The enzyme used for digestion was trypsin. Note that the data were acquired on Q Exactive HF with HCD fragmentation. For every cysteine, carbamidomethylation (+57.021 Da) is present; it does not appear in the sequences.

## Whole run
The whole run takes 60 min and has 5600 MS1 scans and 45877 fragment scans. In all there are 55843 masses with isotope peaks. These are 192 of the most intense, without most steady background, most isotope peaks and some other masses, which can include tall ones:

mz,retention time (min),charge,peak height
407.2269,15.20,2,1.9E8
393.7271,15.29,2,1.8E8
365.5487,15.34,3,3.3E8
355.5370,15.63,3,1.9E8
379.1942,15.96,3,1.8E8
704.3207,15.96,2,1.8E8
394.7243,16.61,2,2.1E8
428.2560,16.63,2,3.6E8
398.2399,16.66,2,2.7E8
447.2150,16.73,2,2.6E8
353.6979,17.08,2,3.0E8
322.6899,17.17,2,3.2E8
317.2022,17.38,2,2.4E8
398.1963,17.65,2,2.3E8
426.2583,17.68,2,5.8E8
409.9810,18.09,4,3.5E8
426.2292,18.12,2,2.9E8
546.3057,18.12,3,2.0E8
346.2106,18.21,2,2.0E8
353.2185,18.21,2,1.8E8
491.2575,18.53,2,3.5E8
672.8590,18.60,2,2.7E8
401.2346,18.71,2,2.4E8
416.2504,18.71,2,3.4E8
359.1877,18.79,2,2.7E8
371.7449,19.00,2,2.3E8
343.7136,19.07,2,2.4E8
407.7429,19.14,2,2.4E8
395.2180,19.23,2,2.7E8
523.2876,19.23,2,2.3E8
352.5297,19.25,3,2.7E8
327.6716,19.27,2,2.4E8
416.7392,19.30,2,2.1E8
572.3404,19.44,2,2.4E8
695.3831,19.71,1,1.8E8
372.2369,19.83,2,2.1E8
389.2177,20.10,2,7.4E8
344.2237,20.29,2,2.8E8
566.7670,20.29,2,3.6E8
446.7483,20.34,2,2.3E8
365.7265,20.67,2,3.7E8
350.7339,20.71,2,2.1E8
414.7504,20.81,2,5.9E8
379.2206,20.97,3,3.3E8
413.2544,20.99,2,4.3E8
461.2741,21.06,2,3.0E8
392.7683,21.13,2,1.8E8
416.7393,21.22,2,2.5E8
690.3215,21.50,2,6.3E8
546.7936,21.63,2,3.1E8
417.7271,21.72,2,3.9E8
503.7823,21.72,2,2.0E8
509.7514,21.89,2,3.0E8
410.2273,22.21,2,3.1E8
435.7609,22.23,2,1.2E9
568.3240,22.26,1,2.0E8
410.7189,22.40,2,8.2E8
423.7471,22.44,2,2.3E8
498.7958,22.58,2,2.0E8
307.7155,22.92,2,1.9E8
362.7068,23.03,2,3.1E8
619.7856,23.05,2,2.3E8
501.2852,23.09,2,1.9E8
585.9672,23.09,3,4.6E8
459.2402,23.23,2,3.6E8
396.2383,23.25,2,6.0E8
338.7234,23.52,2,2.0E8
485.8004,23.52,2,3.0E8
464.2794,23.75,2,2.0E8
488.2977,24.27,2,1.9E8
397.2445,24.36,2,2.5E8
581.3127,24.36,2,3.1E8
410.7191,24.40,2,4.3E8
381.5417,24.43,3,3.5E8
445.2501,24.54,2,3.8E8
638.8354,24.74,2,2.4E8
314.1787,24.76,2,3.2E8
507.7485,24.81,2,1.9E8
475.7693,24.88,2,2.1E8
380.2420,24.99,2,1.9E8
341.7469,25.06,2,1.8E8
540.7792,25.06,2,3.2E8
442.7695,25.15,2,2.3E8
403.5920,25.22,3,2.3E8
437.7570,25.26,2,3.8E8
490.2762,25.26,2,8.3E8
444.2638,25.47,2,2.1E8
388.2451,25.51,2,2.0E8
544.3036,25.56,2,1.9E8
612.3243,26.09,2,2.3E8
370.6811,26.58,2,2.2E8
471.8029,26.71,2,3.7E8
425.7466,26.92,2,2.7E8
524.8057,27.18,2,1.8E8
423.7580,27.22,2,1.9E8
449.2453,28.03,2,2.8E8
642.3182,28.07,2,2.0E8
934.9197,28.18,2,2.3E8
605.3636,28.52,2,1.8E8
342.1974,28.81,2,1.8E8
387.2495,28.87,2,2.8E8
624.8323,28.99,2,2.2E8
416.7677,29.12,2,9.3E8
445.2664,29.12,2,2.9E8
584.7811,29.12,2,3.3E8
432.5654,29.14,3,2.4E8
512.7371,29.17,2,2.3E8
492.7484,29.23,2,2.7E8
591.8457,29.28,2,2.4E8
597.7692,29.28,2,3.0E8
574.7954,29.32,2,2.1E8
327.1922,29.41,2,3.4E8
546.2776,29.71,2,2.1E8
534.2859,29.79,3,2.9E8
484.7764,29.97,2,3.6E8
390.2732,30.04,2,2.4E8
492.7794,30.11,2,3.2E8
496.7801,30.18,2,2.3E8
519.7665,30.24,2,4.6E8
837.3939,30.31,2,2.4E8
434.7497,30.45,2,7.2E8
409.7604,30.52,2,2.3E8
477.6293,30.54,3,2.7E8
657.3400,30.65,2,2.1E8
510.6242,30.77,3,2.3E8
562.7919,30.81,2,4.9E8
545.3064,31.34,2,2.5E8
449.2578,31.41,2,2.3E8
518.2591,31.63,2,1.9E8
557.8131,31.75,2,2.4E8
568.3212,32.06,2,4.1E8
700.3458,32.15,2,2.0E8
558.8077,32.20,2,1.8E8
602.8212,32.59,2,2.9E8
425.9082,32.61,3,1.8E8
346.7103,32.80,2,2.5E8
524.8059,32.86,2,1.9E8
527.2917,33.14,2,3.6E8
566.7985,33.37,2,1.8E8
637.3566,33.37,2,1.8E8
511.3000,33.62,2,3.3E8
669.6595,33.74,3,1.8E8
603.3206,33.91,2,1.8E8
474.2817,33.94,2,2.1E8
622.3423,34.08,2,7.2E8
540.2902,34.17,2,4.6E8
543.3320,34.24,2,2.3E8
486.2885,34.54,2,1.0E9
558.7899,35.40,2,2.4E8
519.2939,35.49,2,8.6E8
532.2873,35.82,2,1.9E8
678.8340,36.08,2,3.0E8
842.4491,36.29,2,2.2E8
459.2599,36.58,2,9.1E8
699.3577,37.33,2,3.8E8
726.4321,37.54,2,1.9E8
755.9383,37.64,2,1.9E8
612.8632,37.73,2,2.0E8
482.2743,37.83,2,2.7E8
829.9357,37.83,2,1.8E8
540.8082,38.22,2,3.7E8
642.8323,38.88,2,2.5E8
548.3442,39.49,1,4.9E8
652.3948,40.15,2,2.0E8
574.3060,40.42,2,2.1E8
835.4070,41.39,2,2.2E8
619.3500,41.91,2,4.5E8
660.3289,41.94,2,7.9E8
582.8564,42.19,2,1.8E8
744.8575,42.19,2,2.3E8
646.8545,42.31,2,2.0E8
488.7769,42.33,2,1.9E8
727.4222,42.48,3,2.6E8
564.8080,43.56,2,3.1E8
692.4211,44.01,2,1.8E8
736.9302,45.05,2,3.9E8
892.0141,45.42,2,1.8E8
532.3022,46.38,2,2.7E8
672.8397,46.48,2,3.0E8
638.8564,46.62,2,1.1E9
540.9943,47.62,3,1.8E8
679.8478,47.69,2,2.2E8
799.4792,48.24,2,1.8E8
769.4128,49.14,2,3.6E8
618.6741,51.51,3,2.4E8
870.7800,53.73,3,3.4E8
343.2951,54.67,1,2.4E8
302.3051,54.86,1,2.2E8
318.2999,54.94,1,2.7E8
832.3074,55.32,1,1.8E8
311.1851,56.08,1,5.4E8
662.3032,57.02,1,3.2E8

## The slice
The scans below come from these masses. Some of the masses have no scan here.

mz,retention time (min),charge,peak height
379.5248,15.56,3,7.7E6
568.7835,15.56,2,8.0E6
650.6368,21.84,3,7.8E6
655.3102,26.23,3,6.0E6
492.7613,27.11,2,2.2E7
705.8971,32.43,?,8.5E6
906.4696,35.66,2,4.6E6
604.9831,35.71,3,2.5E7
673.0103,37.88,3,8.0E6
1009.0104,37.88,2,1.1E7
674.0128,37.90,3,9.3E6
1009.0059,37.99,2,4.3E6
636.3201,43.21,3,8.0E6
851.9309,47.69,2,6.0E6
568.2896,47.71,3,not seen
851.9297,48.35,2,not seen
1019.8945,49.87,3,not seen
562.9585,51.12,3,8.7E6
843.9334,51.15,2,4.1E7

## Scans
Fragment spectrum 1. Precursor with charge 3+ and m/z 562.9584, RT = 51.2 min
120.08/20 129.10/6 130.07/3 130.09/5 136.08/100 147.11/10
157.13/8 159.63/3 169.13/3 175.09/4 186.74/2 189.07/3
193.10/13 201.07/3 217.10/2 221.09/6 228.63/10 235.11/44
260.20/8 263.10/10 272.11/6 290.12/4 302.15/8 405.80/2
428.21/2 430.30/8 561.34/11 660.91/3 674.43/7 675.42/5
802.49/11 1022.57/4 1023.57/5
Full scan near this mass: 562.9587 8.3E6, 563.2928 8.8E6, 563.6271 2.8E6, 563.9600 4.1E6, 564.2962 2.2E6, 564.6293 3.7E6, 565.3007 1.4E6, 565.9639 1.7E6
Proposed peptide: DFMSAIGYGAIMGLLK
Probability: 0.99
Ion assignments:
  147.11 y1+
  260.20 y2+
  430.30 y4+
  561.34 y5+
  674.43 y6+
  802.49 y8+
  1022.57 y10+
  263.10 b2+
  129.10 y1-H2O+
  130.09 y1-NH3+
  235.11 a2+
  189.07 internal MG
  193.10 internal GY-CO
  221.09 internal GY
  272.11 internal MSA-H2O
  290.12 internal MSA
  302.15 internal IMG
  120.08 F immonium
  136.08 Y immonium
  1023.57 y10+ 13C

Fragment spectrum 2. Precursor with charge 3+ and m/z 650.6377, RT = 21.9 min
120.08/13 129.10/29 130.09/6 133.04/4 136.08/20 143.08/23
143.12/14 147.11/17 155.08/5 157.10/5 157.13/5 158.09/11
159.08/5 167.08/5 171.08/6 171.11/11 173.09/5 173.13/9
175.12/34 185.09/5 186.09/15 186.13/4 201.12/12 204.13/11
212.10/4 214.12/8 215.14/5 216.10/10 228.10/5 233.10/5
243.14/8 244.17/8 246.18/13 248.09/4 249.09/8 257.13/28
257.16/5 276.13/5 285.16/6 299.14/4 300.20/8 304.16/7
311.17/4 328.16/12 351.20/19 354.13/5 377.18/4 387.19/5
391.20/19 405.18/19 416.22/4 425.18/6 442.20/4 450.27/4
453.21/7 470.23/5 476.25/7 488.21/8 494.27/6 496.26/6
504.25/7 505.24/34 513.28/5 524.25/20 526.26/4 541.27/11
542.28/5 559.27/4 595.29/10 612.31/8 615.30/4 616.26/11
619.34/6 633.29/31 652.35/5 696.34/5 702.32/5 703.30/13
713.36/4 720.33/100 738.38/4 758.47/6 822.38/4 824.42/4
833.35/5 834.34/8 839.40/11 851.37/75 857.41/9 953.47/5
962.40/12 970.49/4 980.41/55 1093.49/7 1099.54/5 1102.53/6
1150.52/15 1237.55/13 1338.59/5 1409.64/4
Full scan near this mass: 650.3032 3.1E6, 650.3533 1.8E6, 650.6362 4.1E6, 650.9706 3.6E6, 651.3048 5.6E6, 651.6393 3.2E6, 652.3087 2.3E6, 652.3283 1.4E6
Proposed peptide: AANAGGVATSGLEMSQNSER
Probability: 0.99
Ion assignments:
  175.12 y1+
  304.16 y2+
  391.20 y3+
  505.24 y4+
  633.29 y5+
  720.33 y6+
  851.37 y7+
  980.41 y8+
  1093.49 y9+
  1150.52 y10+
  1237.55 y11+
  1338.59 y12+
  1409.64 y13+
  143.08 b2+
  257.13 b3+
  328.16 b4+
  442.20 b6+
  541.27 b7+
  612.31 b8+
  713.36 b9+
  857.41 b11+
  970.49 b12+
  1099.54 b13+
  158.09 y1-NH3+
  488.21 y4-NH3+
  616.26 y5-NH3+
  702.32 y6-H2O+
  703.30 y6-NH3+
  833.35 y7-H2O+
  834.34 y7-NH3+
  962.40 y8-H2O+
  425.18 b6-NH3+
  524.25 b7-NH3+
  595.29 b8-NH3+
  696.34 b9-NH3+
  839.40 b11-H2O+
  953.47 b12-NH3+
  513.28 a7+
  129.10 internal GV-CO
  143.12 internal VA-CO
  155.08 internal AT-H2O
  157.10 internal GV
  171.11 internal VA
  173.09 internal AT
  186.09 internal AN
  214.12 internal GGV
  216.10 internal SQ
  285.16 internal AGGV
  387.19 internal SGLE

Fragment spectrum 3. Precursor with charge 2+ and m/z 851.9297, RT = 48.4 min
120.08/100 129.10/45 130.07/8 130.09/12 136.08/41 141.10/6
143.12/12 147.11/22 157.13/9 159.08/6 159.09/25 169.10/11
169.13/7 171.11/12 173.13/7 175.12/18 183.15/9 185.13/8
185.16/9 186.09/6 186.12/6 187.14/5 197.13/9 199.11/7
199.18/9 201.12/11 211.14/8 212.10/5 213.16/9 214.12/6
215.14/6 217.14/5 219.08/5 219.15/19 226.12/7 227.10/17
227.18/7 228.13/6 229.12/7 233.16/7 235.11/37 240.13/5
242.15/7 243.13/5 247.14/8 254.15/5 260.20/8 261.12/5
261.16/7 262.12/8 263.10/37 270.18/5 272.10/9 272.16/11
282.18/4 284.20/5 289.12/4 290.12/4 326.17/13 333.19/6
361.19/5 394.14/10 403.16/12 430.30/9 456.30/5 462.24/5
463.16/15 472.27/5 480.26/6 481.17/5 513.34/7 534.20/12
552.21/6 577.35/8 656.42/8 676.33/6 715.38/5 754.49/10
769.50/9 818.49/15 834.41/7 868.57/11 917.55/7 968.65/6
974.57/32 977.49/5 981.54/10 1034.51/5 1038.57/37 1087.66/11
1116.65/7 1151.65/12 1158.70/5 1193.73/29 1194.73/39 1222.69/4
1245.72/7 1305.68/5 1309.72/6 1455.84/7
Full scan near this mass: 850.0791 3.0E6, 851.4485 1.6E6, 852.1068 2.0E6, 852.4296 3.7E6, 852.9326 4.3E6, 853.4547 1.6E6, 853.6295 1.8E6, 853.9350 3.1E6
Relative to scan 1, this peptide measures about 15.99 Da heavier. Shared peaks include scan 1's b2+, y1+, y2+ and y4+. Moved by the same mass: scan 1's y5+ to 577.35, y8+ to 818.49, y10+ to 1038.57.
Proposed peptide: DFMSAIGYGAIM(ox)GLLK
Probability: 0.99
Ion assignments:
  147.11 y1+
  260.20 y2+
  430.30 y4+
  577.35 y5+
  818.49 y8+
  981.54 y9+
  1038.57 y10+
  1151.65 y11+
  1222.69 y12+
  1309.72 y13+
  263.10 b2+
  394.14 b3+
  481.17 b4+
  552.21 b5+
  129.10 y1-H2O+
  130.09 y1-NH3+
  974.57 y10-CH4SO+
  1245.72 y13-CH4SO+
  463.16 b4-H2O+
  534.20 b5-H2O+
  235.11 a2+
  242.15 internal AIG
  254.15 internal SAI-H2O
  272.10 internal MSA-H2O
  272.16 internal SAI
  284.20 internal GLL
  290.12 internal MSA
  120.08 F immonium
  136.08 Y immonium

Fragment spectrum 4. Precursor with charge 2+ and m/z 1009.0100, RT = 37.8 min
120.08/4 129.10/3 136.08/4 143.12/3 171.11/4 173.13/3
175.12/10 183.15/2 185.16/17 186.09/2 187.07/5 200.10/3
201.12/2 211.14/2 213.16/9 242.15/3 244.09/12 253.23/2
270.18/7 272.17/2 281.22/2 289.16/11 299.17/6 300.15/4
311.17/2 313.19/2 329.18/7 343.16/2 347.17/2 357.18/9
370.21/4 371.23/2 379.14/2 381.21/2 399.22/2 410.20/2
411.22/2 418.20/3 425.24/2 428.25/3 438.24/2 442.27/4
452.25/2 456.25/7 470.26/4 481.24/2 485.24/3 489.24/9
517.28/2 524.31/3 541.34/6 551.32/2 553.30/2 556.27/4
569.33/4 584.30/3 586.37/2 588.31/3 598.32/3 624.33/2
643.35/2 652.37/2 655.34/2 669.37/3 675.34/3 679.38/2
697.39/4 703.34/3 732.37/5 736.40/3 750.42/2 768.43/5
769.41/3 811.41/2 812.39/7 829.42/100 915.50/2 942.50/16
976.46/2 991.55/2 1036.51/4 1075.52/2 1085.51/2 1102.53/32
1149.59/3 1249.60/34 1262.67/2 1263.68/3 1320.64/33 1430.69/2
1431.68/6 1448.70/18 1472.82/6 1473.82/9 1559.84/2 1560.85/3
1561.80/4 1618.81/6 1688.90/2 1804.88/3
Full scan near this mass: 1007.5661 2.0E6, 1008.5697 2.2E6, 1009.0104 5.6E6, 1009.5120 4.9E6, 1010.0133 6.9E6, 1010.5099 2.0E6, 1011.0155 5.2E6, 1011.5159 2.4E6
Proposed peptide: VIGEGLQAFCIPGSVAENR
Probability: 0.99
Ion assignments:
  175.12 y1+
  289.16 y2+
  418.20 y3+
  489.24 y4+
  588.31 y5+
  675.34 y6+
  732.37 y7+
  829.42 y8+
  942.50 y9+
  1102.53 y10+
  1249.60 y11+
  1320.64 y12+
  1448.70 y13+
  1618.81 y15+
  1804.88 y17+
  213.16 b2+
  270.18 b3+
  399.22 b4+
  456.25 b5+
  569.33 b6+
  697.39 b7+
  768.43 b8+
  915.50 b9+
  1075.52 b10+
  811.41 y8-H2O+
  812.39 y8-NH3+
  1085.51 y10-NH3+
  1430.69 y13-H2O+
  1431.68 y13-NH3+
  381.21 b4-H2O+
  438.24 b5-H2O+
  551.32 b6-H2O+
  679.38 b7-H2O+
  750.42 b8-H2O+
  185.16 a2+
  428.25 a5+
  143.12 internal IG-CO
  171.11 internal IG
  183.15 internal IP-CO
  187.07 internal GE
  200.10 internal QA
  211.14 internal IP
  242.15 internal LQ
  244.09 internal EN
  299.17 internal GLQ
  300.15 internal IGE
  313.19 internal LQA
  347.17 internal QAF
  357.18 internal IGEG
  370.21 internal GLQA
  379.14 internal AFC
  120.08 F immonium

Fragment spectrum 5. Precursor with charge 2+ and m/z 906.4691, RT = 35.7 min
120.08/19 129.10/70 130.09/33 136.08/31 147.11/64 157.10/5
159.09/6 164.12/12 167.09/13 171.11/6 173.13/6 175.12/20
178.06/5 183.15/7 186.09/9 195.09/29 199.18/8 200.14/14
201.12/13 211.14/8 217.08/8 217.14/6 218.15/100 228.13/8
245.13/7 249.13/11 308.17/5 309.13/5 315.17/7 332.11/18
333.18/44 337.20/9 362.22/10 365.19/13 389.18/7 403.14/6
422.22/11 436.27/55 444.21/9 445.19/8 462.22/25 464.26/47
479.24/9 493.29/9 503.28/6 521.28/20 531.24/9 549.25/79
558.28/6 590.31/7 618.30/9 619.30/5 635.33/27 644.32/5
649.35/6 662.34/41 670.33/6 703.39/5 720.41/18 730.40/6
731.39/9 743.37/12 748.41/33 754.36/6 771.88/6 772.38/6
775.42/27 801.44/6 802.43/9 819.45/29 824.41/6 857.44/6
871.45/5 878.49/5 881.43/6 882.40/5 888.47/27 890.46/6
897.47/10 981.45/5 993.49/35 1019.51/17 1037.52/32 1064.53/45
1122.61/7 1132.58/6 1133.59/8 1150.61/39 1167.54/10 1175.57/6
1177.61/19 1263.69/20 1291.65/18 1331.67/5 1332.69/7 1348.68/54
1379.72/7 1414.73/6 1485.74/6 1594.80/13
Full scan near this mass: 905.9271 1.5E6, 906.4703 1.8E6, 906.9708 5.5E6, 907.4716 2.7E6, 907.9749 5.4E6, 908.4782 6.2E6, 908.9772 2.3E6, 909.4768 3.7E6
Proposed peptide: VGLGHGNLASMLLSEDAK
Probability: 0.99
Ion assignments:
  147.11 y1+
  218.15 y2+
  333.18 y3+
  462.22 y4+
  549.25 y5+
  662.34 y6+
  775.42 y7+
  993.49 y9+
  1064.53 y10+
  1177.61 y11+
  1291.65 y12+
  1348.68 y13+
  1485.74 y14+
  743.37 y14++
  771.88 y15++
  157.10 b2+
  464.26 b5+
  521.28 b6+
  635.33 b7+
  748.41 b8+
  819.45 b9+
  1037.52 b11+
  1150.61 b12+
  1263.69 b13+
  1594.80 b16+
  130.09 y1-NH3+
  200.14 y2-H2O+
  201.12 y2-NH3+
  315.17 y3-H2O+
  444.21 y4-H2O+
  531.24 y5-H2O+
  644.32 y6-H2O+
  503.28 b6-H2O+
  618.30 b7-NH3+
  730.40 b8-H2O+
  731.39 b8-NH3+
  801.44 b9-H2O+
  802.43 b9-NH3+
  888.47 b10-H2O+
  1019.51 b11-H2O+
  1133.59 b12-NH3+
  824.41 b17-H2O++
  129.10 a2+
  436.27 a5+
  720.41 a8+
  1122.61 a12+
  897.47 precursor-H2O++
  167.09 internal GH-CO
  171.11 internal GL
  195.09 internal GH
  217.08 internal SE
  217.14 internal ML-CO
  228.13 internal NL
  245.13 internal ML
  308.17 internal LGH
  309.13 internal HGN
  332.11 internal SED
  365.19 internal GLGH
  422.22 internal HGNL
  772.38 y15++ 13C

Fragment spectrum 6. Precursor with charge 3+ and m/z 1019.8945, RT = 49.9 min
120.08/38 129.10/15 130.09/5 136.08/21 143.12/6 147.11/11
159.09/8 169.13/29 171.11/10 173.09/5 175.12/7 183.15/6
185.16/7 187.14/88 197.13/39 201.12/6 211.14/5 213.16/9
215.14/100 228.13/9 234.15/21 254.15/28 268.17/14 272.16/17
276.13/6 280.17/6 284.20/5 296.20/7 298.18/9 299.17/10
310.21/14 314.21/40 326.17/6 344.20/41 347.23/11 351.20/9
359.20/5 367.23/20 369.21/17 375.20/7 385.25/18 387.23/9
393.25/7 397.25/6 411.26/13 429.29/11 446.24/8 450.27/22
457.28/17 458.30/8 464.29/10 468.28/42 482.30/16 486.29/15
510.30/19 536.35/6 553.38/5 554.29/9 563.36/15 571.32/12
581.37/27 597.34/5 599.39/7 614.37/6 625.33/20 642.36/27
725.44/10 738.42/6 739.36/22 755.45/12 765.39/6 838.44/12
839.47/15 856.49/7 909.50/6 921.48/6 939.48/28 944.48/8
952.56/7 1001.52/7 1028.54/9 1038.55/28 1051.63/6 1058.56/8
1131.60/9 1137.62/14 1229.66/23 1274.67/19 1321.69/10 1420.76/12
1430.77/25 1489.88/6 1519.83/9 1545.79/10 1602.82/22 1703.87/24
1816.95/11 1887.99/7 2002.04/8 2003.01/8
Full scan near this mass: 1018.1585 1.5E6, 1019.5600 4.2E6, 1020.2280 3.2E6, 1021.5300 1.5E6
Proposed peptide: TLVATLPVFLNALTGN(deam)GVHVVTVNDYLSK isolated at M+1
Probability: 0.90
Ion assignments:
  147.11 y1+
  234.15 y2+
  347.23 y3+
  510.30 y4+
  625.33 y5+
  739.36 y6+
  838.44 y7+
  939.48 y8+
  1038.55 y9+
  1137.62 y10+
  1274.67 y11+
  1430.77 y13+
  1545.79 y14+
  1602.82 y15+
  1703.87 y16+
  1816.95 y17+
  1887.99 y18+
  2002.04 y19+
  1001.52 y19++
  1131.60 y21++
  1229.66 y23++
  215.14 b2+
  314.21 b3+
  385.25 b4+
  486.29 b5+
  599.39 b6+
  129.10 y1-H2O+
  130.09 y1-NH3+
  921.48 y8-H2O+
  197.13 b2-H2O+
  296.20 b3-H2O+
  367.23 b4-H2O+
  468.28 b5-H2O+
  581.37 b6-H2O+
  187.14 a2+
  458.30 a5+
  143.12 internal VA-CO
  171.11 internal VA
  173.09 internal AT
  183.15 internal LP-CO
  185.16 internal LV-CO
  201.12 internal VT
  211.14 internal LP
  213.16 internal LV
  228.13 internal LN
  254.15 internal VAT-H2O
  272.16 internal VAT
  284.20 internal LVA
  299.17 internal LNA
  310.21 internal LPV
  344.20 internal PVF
  375.20 internal FLN
  411.26 internal TLPV
  446.24 internal FLNA
  457.28 internal LPVF
  642.36 internal PVFLNA
  120.08 F immonium
  136.08 Y immonium

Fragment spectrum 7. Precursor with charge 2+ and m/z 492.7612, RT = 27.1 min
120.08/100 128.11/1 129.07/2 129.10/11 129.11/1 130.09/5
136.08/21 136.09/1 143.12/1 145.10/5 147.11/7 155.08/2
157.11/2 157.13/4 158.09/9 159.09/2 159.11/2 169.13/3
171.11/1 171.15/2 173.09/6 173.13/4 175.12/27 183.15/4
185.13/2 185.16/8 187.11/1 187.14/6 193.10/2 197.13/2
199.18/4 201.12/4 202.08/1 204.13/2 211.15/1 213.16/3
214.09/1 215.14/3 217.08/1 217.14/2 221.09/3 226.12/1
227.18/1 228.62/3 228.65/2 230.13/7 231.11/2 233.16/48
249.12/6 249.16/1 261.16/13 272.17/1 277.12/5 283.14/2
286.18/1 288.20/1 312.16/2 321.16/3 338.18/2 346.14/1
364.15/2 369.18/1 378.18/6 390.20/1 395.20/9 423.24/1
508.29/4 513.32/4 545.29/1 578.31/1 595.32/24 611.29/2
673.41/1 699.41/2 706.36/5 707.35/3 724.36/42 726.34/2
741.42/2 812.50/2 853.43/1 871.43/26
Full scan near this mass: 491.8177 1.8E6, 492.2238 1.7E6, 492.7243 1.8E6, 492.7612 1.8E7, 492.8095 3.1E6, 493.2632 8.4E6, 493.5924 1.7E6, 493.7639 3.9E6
Proposed peptide: IFESLGYR
Probability: 0.99
Ion assignments:
  175.12 y1+
  338.18 y2+
  395.20 y3+
  508.29 y4+
  595.32 y5+
  724.36 y6+
  871.43 y7+
  261.16 b2+
  390.20 b3+
  157.11 y1-H2O+
  158.09 y1-NH3+
  321.16 y2-NH3+
  378.18 y3-NH3+
  706.36 y6-H2O+
  853.43 y7-H2O+
  233.16 a2+
  143.12 internal LG-CO
  171.11 internal LG
  173.13 internal SL-CO
  193.10 internal GY-CO
  201.12 internal SL
  217.08 internal ES
  221.09 internal GY
  249.12 internal FE-CO
  277.12 internal FE
  346.14 internal FES-H2O
  364.15 internal FES
  120.08 F immonium
  129.11 R immonium
  136.08 Y immonium

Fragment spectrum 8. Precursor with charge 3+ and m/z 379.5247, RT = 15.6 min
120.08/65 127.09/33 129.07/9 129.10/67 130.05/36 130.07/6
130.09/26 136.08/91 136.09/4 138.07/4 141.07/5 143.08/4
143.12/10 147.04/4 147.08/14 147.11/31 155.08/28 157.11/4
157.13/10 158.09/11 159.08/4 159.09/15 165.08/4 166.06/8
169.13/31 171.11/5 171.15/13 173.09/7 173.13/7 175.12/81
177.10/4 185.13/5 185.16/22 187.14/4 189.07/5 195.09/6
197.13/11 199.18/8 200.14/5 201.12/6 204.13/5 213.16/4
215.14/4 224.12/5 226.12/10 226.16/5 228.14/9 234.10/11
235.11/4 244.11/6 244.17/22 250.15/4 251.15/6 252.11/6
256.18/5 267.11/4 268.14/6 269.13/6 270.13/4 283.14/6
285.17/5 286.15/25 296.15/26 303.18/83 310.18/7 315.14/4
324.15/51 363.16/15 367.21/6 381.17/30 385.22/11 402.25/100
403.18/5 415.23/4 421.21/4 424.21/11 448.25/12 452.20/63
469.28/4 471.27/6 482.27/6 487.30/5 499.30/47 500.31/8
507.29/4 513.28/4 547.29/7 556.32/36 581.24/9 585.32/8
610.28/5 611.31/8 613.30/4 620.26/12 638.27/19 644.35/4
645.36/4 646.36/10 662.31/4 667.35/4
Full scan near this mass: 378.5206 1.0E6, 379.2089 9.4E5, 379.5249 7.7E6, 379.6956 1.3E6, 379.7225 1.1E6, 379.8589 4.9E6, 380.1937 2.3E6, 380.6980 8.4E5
Proposed peptide: HWGAEGPVQR
Probability: 0.99
Ion assignments:
  175.12 y1+
  303.18 y2+
  402.25 y3+
  499.30 y4+
  250.15 y4++
  556.32 y5+
  324.15 b2+
  381.17 b3+
  452.20 b4+
  581.24 b5+
  638.27 b6+
  157.11 y1-H2O+
  158.09 y1-NH3+
  285.17 y2-H2O+
  286.15 y2-NH3+
  385.22 y3-NH3+
  482.27 y4-NH3+
  667.35 y6-H2O+
  363.16 b3-H2O+
  620.26 b6-H2O+
  296.15 a2+
  424.21 a4+
  127.09 internal GP-CO
  129.07 internal GA
  155.08 internal GP
  169.13 internal PV-CO
  197.13 internal PV
  200.14 internal VQ-CO
  228.14 internal VQ
  244.11 internal WG
  315.14 internal WGA
  159.09 W immonium

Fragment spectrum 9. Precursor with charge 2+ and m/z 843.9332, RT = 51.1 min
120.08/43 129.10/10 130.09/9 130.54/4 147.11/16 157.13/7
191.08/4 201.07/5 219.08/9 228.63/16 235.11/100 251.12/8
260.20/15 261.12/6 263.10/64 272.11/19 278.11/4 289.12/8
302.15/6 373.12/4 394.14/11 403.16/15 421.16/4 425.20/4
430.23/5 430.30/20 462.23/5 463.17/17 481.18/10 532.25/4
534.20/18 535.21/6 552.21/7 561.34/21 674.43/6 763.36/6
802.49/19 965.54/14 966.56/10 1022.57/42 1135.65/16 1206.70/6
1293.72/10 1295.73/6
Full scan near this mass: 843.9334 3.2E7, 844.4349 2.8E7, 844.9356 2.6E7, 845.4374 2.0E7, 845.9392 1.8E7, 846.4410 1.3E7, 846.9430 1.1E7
Same neutral mass as scan 1, at another charge and at about the same time. Shared peaks include scan 1's b2+, y1+, y2+, y4+, y5+, y6+, y8+ and y10+.
Proposed peptide: DFMSAIGYGAIMGLLK
Probability: 0.99
Ion assignments:
  147.11 y1+
  260.20 y2+
  430.30 y4+
  561.34 y5+
  674.43 y6+
  802.49 y8+
  965.54 y9+
  1022.57 y10+
  1135.65 y11+
  1206.70 y12+
  1293.72 y13+
  263.10 b2+
  394.14 b3+
  481.18 b4+
  552.21 b5+
  129.10 y1-H2O+
  130.09 y1-NH3+
  463.17 b4-H2O+
  534.20 b5-H2O+
  235.11 a2+
  191.08 internal MS-CO
  201.07 internal MS-H2O
  219.08 internal MS
  278.11 internal GYG
  302.15 internal IMG
  120.08 F immonium

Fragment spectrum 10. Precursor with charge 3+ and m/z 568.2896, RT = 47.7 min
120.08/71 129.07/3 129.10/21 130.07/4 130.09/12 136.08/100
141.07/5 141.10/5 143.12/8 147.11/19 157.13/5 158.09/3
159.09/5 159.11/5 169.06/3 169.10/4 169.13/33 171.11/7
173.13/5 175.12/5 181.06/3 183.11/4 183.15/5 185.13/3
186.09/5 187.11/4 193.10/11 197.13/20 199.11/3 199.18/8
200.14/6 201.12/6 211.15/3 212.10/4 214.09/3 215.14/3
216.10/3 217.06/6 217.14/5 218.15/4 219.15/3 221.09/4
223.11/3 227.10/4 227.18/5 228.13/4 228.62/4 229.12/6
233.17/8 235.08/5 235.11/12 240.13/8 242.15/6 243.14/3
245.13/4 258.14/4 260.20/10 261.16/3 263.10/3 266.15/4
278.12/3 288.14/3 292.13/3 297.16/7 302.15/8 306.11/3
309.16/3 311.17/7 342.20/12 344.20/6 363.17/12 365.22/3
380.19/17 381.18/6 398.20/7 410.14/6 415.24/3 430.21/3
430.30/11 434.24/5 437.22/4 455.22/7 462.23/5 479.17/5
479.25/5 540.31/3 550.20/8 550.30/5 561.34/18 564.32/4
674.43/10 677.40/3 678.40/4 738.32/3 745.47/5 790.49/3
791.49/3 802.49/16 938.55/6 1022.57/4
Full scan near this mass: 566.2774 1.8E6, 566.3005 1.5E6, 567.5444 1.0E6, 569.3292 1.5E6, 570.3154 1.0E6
Same neutral mass as scan 3, at another charge. A modification may sit on another residue here, which would move the fragments between the two sites. The peaks in common include that scan's b2+, y1+, y2+ and y4+.
Proposed peptide: DFM(ox)SAIGYGAIMGLLK
Probability: 0.99
Ion assignments:
  147.11 y1+
  260.20 y2+
  430.30 y4+
  561.34 y5+
  674.43 y6+
  745.47 y7+
  802.49 y8+
  1022.57 y10+
  263.10 b2+
  410.14 b3+
  738.32 b7+
  129.10 y1-H2O+
  130.09 y1-NH3+
  550.20 b5-H2O+
  235.11 a2+
  242.15 internal AIG
  292.13 internal YGA
  302.15 internal IMG
  306.11 internal M(ox)SA
  415.24 internal IMGL
  120.08 F immonium
  136.08 Y immonium

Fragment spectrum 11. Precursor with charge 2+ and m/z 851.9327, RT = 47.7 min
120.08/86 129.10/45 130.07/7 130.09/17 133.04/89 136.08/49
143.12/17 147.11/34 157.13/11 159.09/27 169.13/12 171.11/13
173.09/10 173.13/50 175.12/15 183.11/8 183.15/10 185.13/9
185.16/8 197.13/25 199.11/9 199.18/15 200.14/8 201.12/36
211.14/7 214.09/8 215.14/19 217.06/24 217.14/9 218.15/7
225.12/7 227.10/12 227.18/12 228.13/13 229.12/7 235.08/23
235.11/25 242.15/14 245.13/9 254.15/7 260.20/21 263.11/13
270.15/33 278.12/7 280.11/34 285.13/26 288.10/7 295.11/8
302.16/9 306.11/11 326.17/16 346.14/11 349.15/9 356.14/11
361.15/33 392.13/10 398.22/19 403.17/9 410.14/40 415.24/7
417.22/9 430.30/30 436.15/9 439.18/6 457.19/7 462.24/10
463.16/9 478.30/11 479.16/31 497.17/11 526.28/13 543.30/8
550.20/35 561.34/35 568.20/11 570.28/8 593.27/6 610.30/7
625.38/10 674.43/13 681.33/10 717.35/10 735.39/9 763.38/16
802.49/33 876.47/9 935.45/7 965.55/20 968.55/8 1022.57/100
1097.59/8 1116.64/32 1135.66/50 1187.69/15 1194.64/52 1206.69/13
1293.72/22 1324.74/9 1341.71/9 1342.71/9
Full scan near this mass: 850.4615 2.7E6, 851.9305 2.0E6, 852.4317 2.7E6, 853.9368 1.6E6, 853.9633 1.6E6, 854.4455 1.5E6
The same neutral mass as scan 10, at another charge and at about the same time. The peaks in common include scan 10's b3+, y1+, y2+, y4+, y5+, y6+, y8+ and y10+.
Proposed peptide: DFM(ox)SAIGYGAIMGLLK
Probability: 0.99
Ion assignments:
  147.11 y1+
  260.20 y2+
  430.30 y4+
  561.34 y5+
  674.43 y6+
  802.49 y8+
  965.55 y9+
  1022.57 y10+
  1135.66 y11+
  1206.69 y12+
  1293.72 y13+
  263.11 b2+
  410.14 b3+
  497.17 b4+
  568.20 b5+
  129.10 y1-H2O+
  130.09 y1-NH3+
  346.14 b3-CH4SO+
  392.13 b3-H2O+
  479.16 b4-H2O+
  550.20 b5-H2O+
  235.11 a2+
  242.15 internal AIG
  278.12 internal GYG
  288.10 internal M(ox)SA-H2O
  306.11 internal M(ox)SA
  349.15 internal GYGA
  415.24 internal IMGL
  120.08 F immonium
  136.08 Y immonium

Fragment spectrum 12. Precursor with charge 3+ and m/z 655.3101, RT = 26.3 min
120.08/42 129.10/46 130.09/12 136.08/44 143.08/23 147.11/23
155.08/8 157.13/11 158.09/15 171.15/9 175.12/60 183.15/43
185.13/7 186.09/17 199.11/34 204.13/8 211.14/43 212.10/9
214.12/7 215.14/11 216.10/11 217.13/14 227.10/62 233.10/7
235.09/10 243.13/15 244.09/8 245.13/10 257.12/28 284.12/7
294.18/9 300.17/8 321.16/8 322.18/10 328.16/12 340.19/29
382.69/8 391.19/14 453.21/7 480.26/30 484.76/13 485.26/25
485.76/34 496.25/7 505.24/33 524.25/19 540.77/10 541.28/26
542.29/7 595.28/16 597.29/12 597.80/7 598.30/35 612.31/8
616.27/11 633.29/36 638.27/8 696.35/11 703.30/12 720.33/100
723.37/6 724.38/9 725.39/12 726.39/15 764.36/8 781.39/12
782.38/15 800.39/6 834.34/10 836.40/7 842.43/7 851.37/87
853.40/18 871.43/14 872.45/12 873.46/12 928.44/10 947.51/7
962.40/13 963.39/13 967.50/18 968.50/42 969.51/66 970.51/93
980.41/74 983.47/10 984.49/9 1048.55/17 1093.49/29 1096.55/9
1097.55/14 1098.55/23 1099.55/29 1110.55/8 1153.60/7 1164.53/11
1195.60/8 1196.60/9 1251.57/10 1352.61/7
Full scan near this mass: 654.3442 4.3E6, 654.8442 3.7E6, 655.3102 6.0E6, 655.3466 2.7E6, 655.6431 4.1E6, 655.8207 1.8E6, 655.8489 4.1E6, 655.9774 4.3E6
Proposed peptide: no reliable match

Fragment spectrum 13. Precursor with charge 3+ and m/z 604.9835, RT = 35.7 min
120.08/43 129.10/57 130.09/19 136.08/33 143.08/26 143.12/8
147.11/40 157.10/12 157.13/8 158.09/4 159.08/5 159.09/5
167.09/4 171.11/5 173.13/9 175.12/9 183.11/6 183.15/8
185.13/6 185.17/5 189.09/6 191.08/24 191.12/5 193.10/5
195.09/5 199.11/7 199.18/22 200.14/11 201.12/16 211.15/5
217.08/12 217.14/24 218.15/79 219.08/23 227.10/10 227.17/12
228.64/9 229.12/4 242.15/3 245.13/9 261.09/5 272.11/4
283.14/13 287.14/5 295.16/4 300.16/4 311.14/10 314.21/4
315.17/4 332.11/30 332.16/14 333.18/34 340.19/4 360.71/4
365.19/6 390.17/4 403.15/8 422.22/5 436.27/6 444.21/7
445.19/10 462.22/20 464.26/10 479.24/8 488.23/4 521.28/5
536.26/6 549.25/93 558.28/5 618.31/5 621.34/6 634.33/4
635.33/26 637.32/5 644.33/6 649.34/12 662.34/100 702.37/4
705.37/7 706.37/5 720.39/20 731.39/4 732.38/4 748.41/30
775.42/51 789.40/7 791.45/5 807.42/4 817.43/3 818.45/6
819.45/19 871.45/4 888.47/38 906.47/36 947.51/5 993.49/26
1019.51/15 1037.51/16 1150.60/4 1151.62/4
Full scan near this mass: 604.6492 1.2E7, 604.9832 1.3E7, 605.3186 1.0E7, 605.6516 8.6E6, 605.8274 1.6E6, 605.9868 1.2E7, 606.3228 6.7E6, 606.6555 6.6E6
Proposed peptide: VGLGHGNLASMLLSEDAK isolated at M+1
Probability: 0.99
Ion assignments:
  147.11 y1+
  218.15 y2+
  333.18 y3+
  167.09 y3++
  462.22 y4+
  549.25 y5+
  662.34 y6+
  775.42 y7+
  993.49 y9+
  157.10 b2+
  464.26 b5+
  521.28 b6+
  635.33 b7+
  748.41 b8+
  819.45 b9+
  906.47 b10+
  1037.51 b11+
  1150.60 b12+
  130.09 y1-NH3+
  200.14 y2-H2O+
  201.12 y2-NH3+
  315.17 y3-H2O+
  444.21 y4-H2O+
  644.33 y6-H2O+
  888.47 b10-H2O+
  1019.51 b11-H2O+
  129.10 a2+
  436.27 a5+
  791.45 a9+
  143.12 internal GL-CO
  157.13 internal LA-CO
  159.08 internal AS
  171.11 internal GL
  185.13 internal LA
  189.09 internal SE-CO
  191.08 internal SM-CO
  195.09 internal GH
  199.18 internal LL-CO
  217.08 internal SE
  217.14 internal ML-CO
  219.08 internal SM
  227.17 internal LL
  245.13 internal ML
  314.21 internal LLS
  332.11 internal SED
  332.16 internal SML
  365.19 internal GLGH
  403.15 internal SEDA
  422.22 internal HGNL

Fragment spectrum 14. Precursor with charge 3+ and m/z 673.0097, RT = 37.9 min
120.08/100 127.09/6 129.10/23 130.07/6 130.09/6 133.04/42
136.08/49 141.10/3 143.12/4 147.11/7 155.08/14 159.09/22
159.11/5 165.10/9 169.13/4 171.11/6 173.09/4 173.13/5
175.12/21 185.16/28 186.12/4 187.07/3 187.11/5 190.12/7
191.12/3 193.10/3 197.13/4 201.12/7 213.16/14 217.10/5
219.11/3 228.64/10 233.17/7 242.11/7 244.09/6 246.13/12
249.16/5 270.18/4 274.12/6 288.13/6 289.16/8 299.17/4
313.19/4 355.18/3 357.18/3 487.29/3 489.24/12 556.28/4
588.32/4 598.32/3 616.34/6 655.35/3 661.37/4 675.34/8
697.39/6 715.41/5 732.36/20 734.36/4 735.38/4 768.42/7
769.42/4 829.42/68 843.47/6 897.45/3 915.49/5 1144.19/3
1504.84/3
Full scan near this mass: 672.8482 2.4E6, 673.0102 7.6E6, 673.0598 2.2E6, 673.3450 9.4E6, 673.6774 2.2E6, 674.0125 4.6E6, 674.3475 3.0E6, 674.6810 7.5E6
Same neutral mass as scan 4, in a different charge state and at about the same time. The peaks in common include scan 4's b9+, y1+, y2+, y4+, y5+, y6+, y7+ and y8+.
Proposed peptide: VIGEGLQAFCIPGSVAENR
Probability: 0.99
Ion assignments:
  175.12 y1+
  289.16 y2+
  489.24 y4+
  588.32 y5+
  675.34 y6+
  732.36 y7+
  829.42 y8+
  213.16 b2+
  270.18 b3+
  697.39 b7+
  768.42 b8+
  915.49 b9+
  185.16 a2+
  127.09 internal PG-CO
  143.12 internal IG-CO
  155.08 internal PG
  159.11 internal SV-CO
  171.11 internal IG
  187.07 internal GE
  187.11 internal SV
  191.12 internal AF-CO
  219.11 internal AF
  242.11 internal PGS
  244.09 internal EN
  299.17 internal GLQ
  313.19 internal LQA
  357.18 internal IGEG
  120.08 F immonium
  133.04 C(cam) immonium

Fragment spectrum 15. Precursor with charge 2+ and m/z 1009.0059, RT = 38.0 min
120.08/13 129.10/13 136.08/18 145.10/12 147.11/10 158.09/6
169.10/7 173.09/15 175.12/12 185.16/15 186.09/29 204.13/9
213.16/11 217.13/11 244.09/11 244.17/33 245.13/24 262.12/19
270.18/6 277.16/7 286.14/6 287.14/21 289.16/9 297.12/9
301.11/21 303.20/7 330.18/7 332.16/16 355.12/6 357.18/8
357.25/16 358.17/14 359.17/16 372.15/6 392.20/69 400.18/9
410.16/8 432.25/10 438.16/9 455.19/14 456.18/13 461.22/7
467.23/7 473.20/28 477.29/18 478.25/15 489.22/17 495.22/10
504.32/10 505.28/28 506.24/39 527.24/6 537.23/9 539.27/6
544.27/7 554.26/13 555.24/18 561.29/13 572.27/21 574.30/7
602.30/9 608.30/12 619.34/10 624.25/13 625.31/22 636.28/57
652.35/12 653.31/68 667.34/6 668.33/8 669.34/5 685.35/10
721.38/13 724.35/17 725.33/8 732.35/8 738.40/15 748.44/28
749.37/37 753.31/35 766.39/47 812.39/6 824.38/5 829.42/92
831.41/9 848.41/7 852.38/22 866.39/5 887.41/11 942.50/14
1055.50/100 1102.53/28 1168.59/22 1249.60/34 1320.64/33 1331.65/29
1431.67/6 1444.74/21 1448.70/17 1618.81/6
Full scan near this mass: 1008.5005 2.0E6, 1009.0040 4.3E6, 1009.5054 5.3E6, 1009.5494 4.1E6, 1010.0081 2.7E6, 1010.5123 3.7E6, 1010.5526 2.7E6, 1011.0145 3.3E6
The same precursor as scan 4 and at about the same time. The peaks in common include scan 4's y2+, y8+, y9+, y10+, y11+, y12+, y13+ and y15+.
Proposed peptide: VIGEGLQAFCIPGSVAENR
Probability: 0.90
Ion assignments:
  175.12 y1+
  289.16 y2+
  829.42 y8+
  942.50 y9+
  1102.53 y10+
  1249.60 y11+
  1320.64 y12+
  1448.70 y13+
  1618.81 y15+
  213.16 b2+
  270.18 b3+
  158.09 y1-NH3+
  812.39 y8-NH3+
  1431.67 y13-NH3+
  185.16 a2+
  120.08 F immonium
Likely co-fragmented peptide: TANADVIYIPAYYEEVGK [z=2] - y1+ 147.11, b2+ 173.09, y2+ 204.13, b3+ 287.14, y3+ 303.20, b4+ 358.17, y4+ 432.25, b5+ 473.20, y5+ 561.29, b6+ 572.27, b7+ 685.35, y6+ 724.35, b8+ 848.41, y7+ 887.41, y9+ 1055.50, y10+ 1168.59, y11+ 1331.65, y12+ 1444.74

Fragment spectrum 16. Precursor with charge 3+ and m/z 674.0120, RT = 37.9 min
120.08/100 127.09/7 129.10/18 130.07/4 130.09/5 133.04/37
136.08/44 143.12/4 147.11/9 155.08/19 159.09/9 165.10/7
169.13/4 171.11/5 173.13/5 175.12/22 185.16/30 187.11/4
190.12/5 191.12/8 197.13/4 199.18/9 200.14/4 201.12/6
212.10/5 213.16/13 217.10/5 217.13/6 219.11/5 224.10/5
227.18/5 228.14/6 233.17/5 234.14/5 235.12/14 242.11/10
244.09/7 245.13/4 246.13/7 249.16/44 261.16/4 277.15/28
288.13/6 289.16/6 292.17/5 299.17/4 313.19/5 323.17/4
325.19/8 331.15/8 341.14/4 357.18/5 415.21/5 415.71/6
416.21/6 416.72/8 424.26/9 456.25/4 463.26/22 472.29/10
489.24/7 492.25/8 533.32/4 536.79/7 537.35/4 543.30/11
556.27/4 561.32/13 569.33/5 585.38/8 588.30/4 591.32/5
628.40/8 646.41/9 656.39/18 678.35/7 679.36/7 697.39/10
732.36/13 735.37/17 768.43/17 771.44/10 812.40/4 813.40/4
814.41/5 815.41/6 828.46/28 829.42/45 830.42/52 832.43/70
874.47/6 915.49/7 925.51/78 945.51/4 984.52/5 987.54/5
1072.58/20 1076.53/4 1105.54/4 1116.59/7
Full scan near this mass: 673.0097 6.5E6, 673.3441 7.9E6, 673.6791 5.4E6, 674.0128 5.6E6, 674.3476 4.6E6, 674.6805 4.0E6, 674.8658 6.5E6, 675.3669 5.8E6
Proposed peptide: VIGEGLQAFCIPGSVAENR isolated at M+3
Probability: 0.99
Ion assignments:
  175.12 y1+
  289.16 y2+
  489.24 y4+
  732.36 y7+
  829.42 y8+
  415.21 y8++
  213.16 b2+
  456.25 b5+
  569.33 b6+
  697.39 b7+
  768.43 b8+
  915.49 b9+
  185.16 a2+
  224.10 internal PGS-H2O
  242.11 internal PGS
  244.09 internal GEG
  299.17 internal GLQ
  313.19 internal LQA
  357.18 internal IGEG
  120.08 F immonium
  133.04 C(cam) immonium
  415.71 y8++ 13C
  416.21 y8++ 13C2
  416.72 y8++ 13C3
  830.42 y8+ 13C

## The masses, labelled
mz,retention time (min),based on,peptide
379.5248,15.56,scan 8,HWGAEGPVQR
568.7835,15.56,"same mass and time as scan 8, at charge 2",HWGAEGPVQR
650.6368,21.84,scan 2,AANAGGVATSGLEMSQNSER
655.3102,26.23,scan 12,not assigned
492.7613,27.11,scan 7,IFESLGYR
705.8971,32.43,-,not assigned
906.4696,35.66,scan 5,VGLGHGNLASMLLSEDAK
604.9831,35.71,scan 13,VGLGHGNLASMLLSEDAK isolated at M+1
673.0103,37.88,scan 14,VIGEGLQAFCIPGSVAENR
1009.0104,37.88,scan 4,VIGEGLQAFCIPGSVAENR
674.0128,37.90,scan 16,VIGEGLQAFCIPGSVAENR isolated at M+3
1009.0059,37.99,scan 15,VIGEGLQAFCIPGSVAENR
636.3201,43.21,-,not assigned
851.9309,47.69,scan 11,DFM(ox)SAIGYGAIMGLLK
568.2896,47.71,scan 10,DFM(ox)SAIGYGAIMGLLK
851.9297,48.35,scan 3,DFMSAIGYGAIM(ox)GLLK
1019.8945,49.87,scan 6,TLVATLPVFLNALTGN(deam)GVHVVTVNDYLSK isolated at M+1
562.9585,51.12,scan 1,DFMSAIGYGAIMGLLK
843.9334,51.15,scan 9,DFMSAIGYGAIMGLLK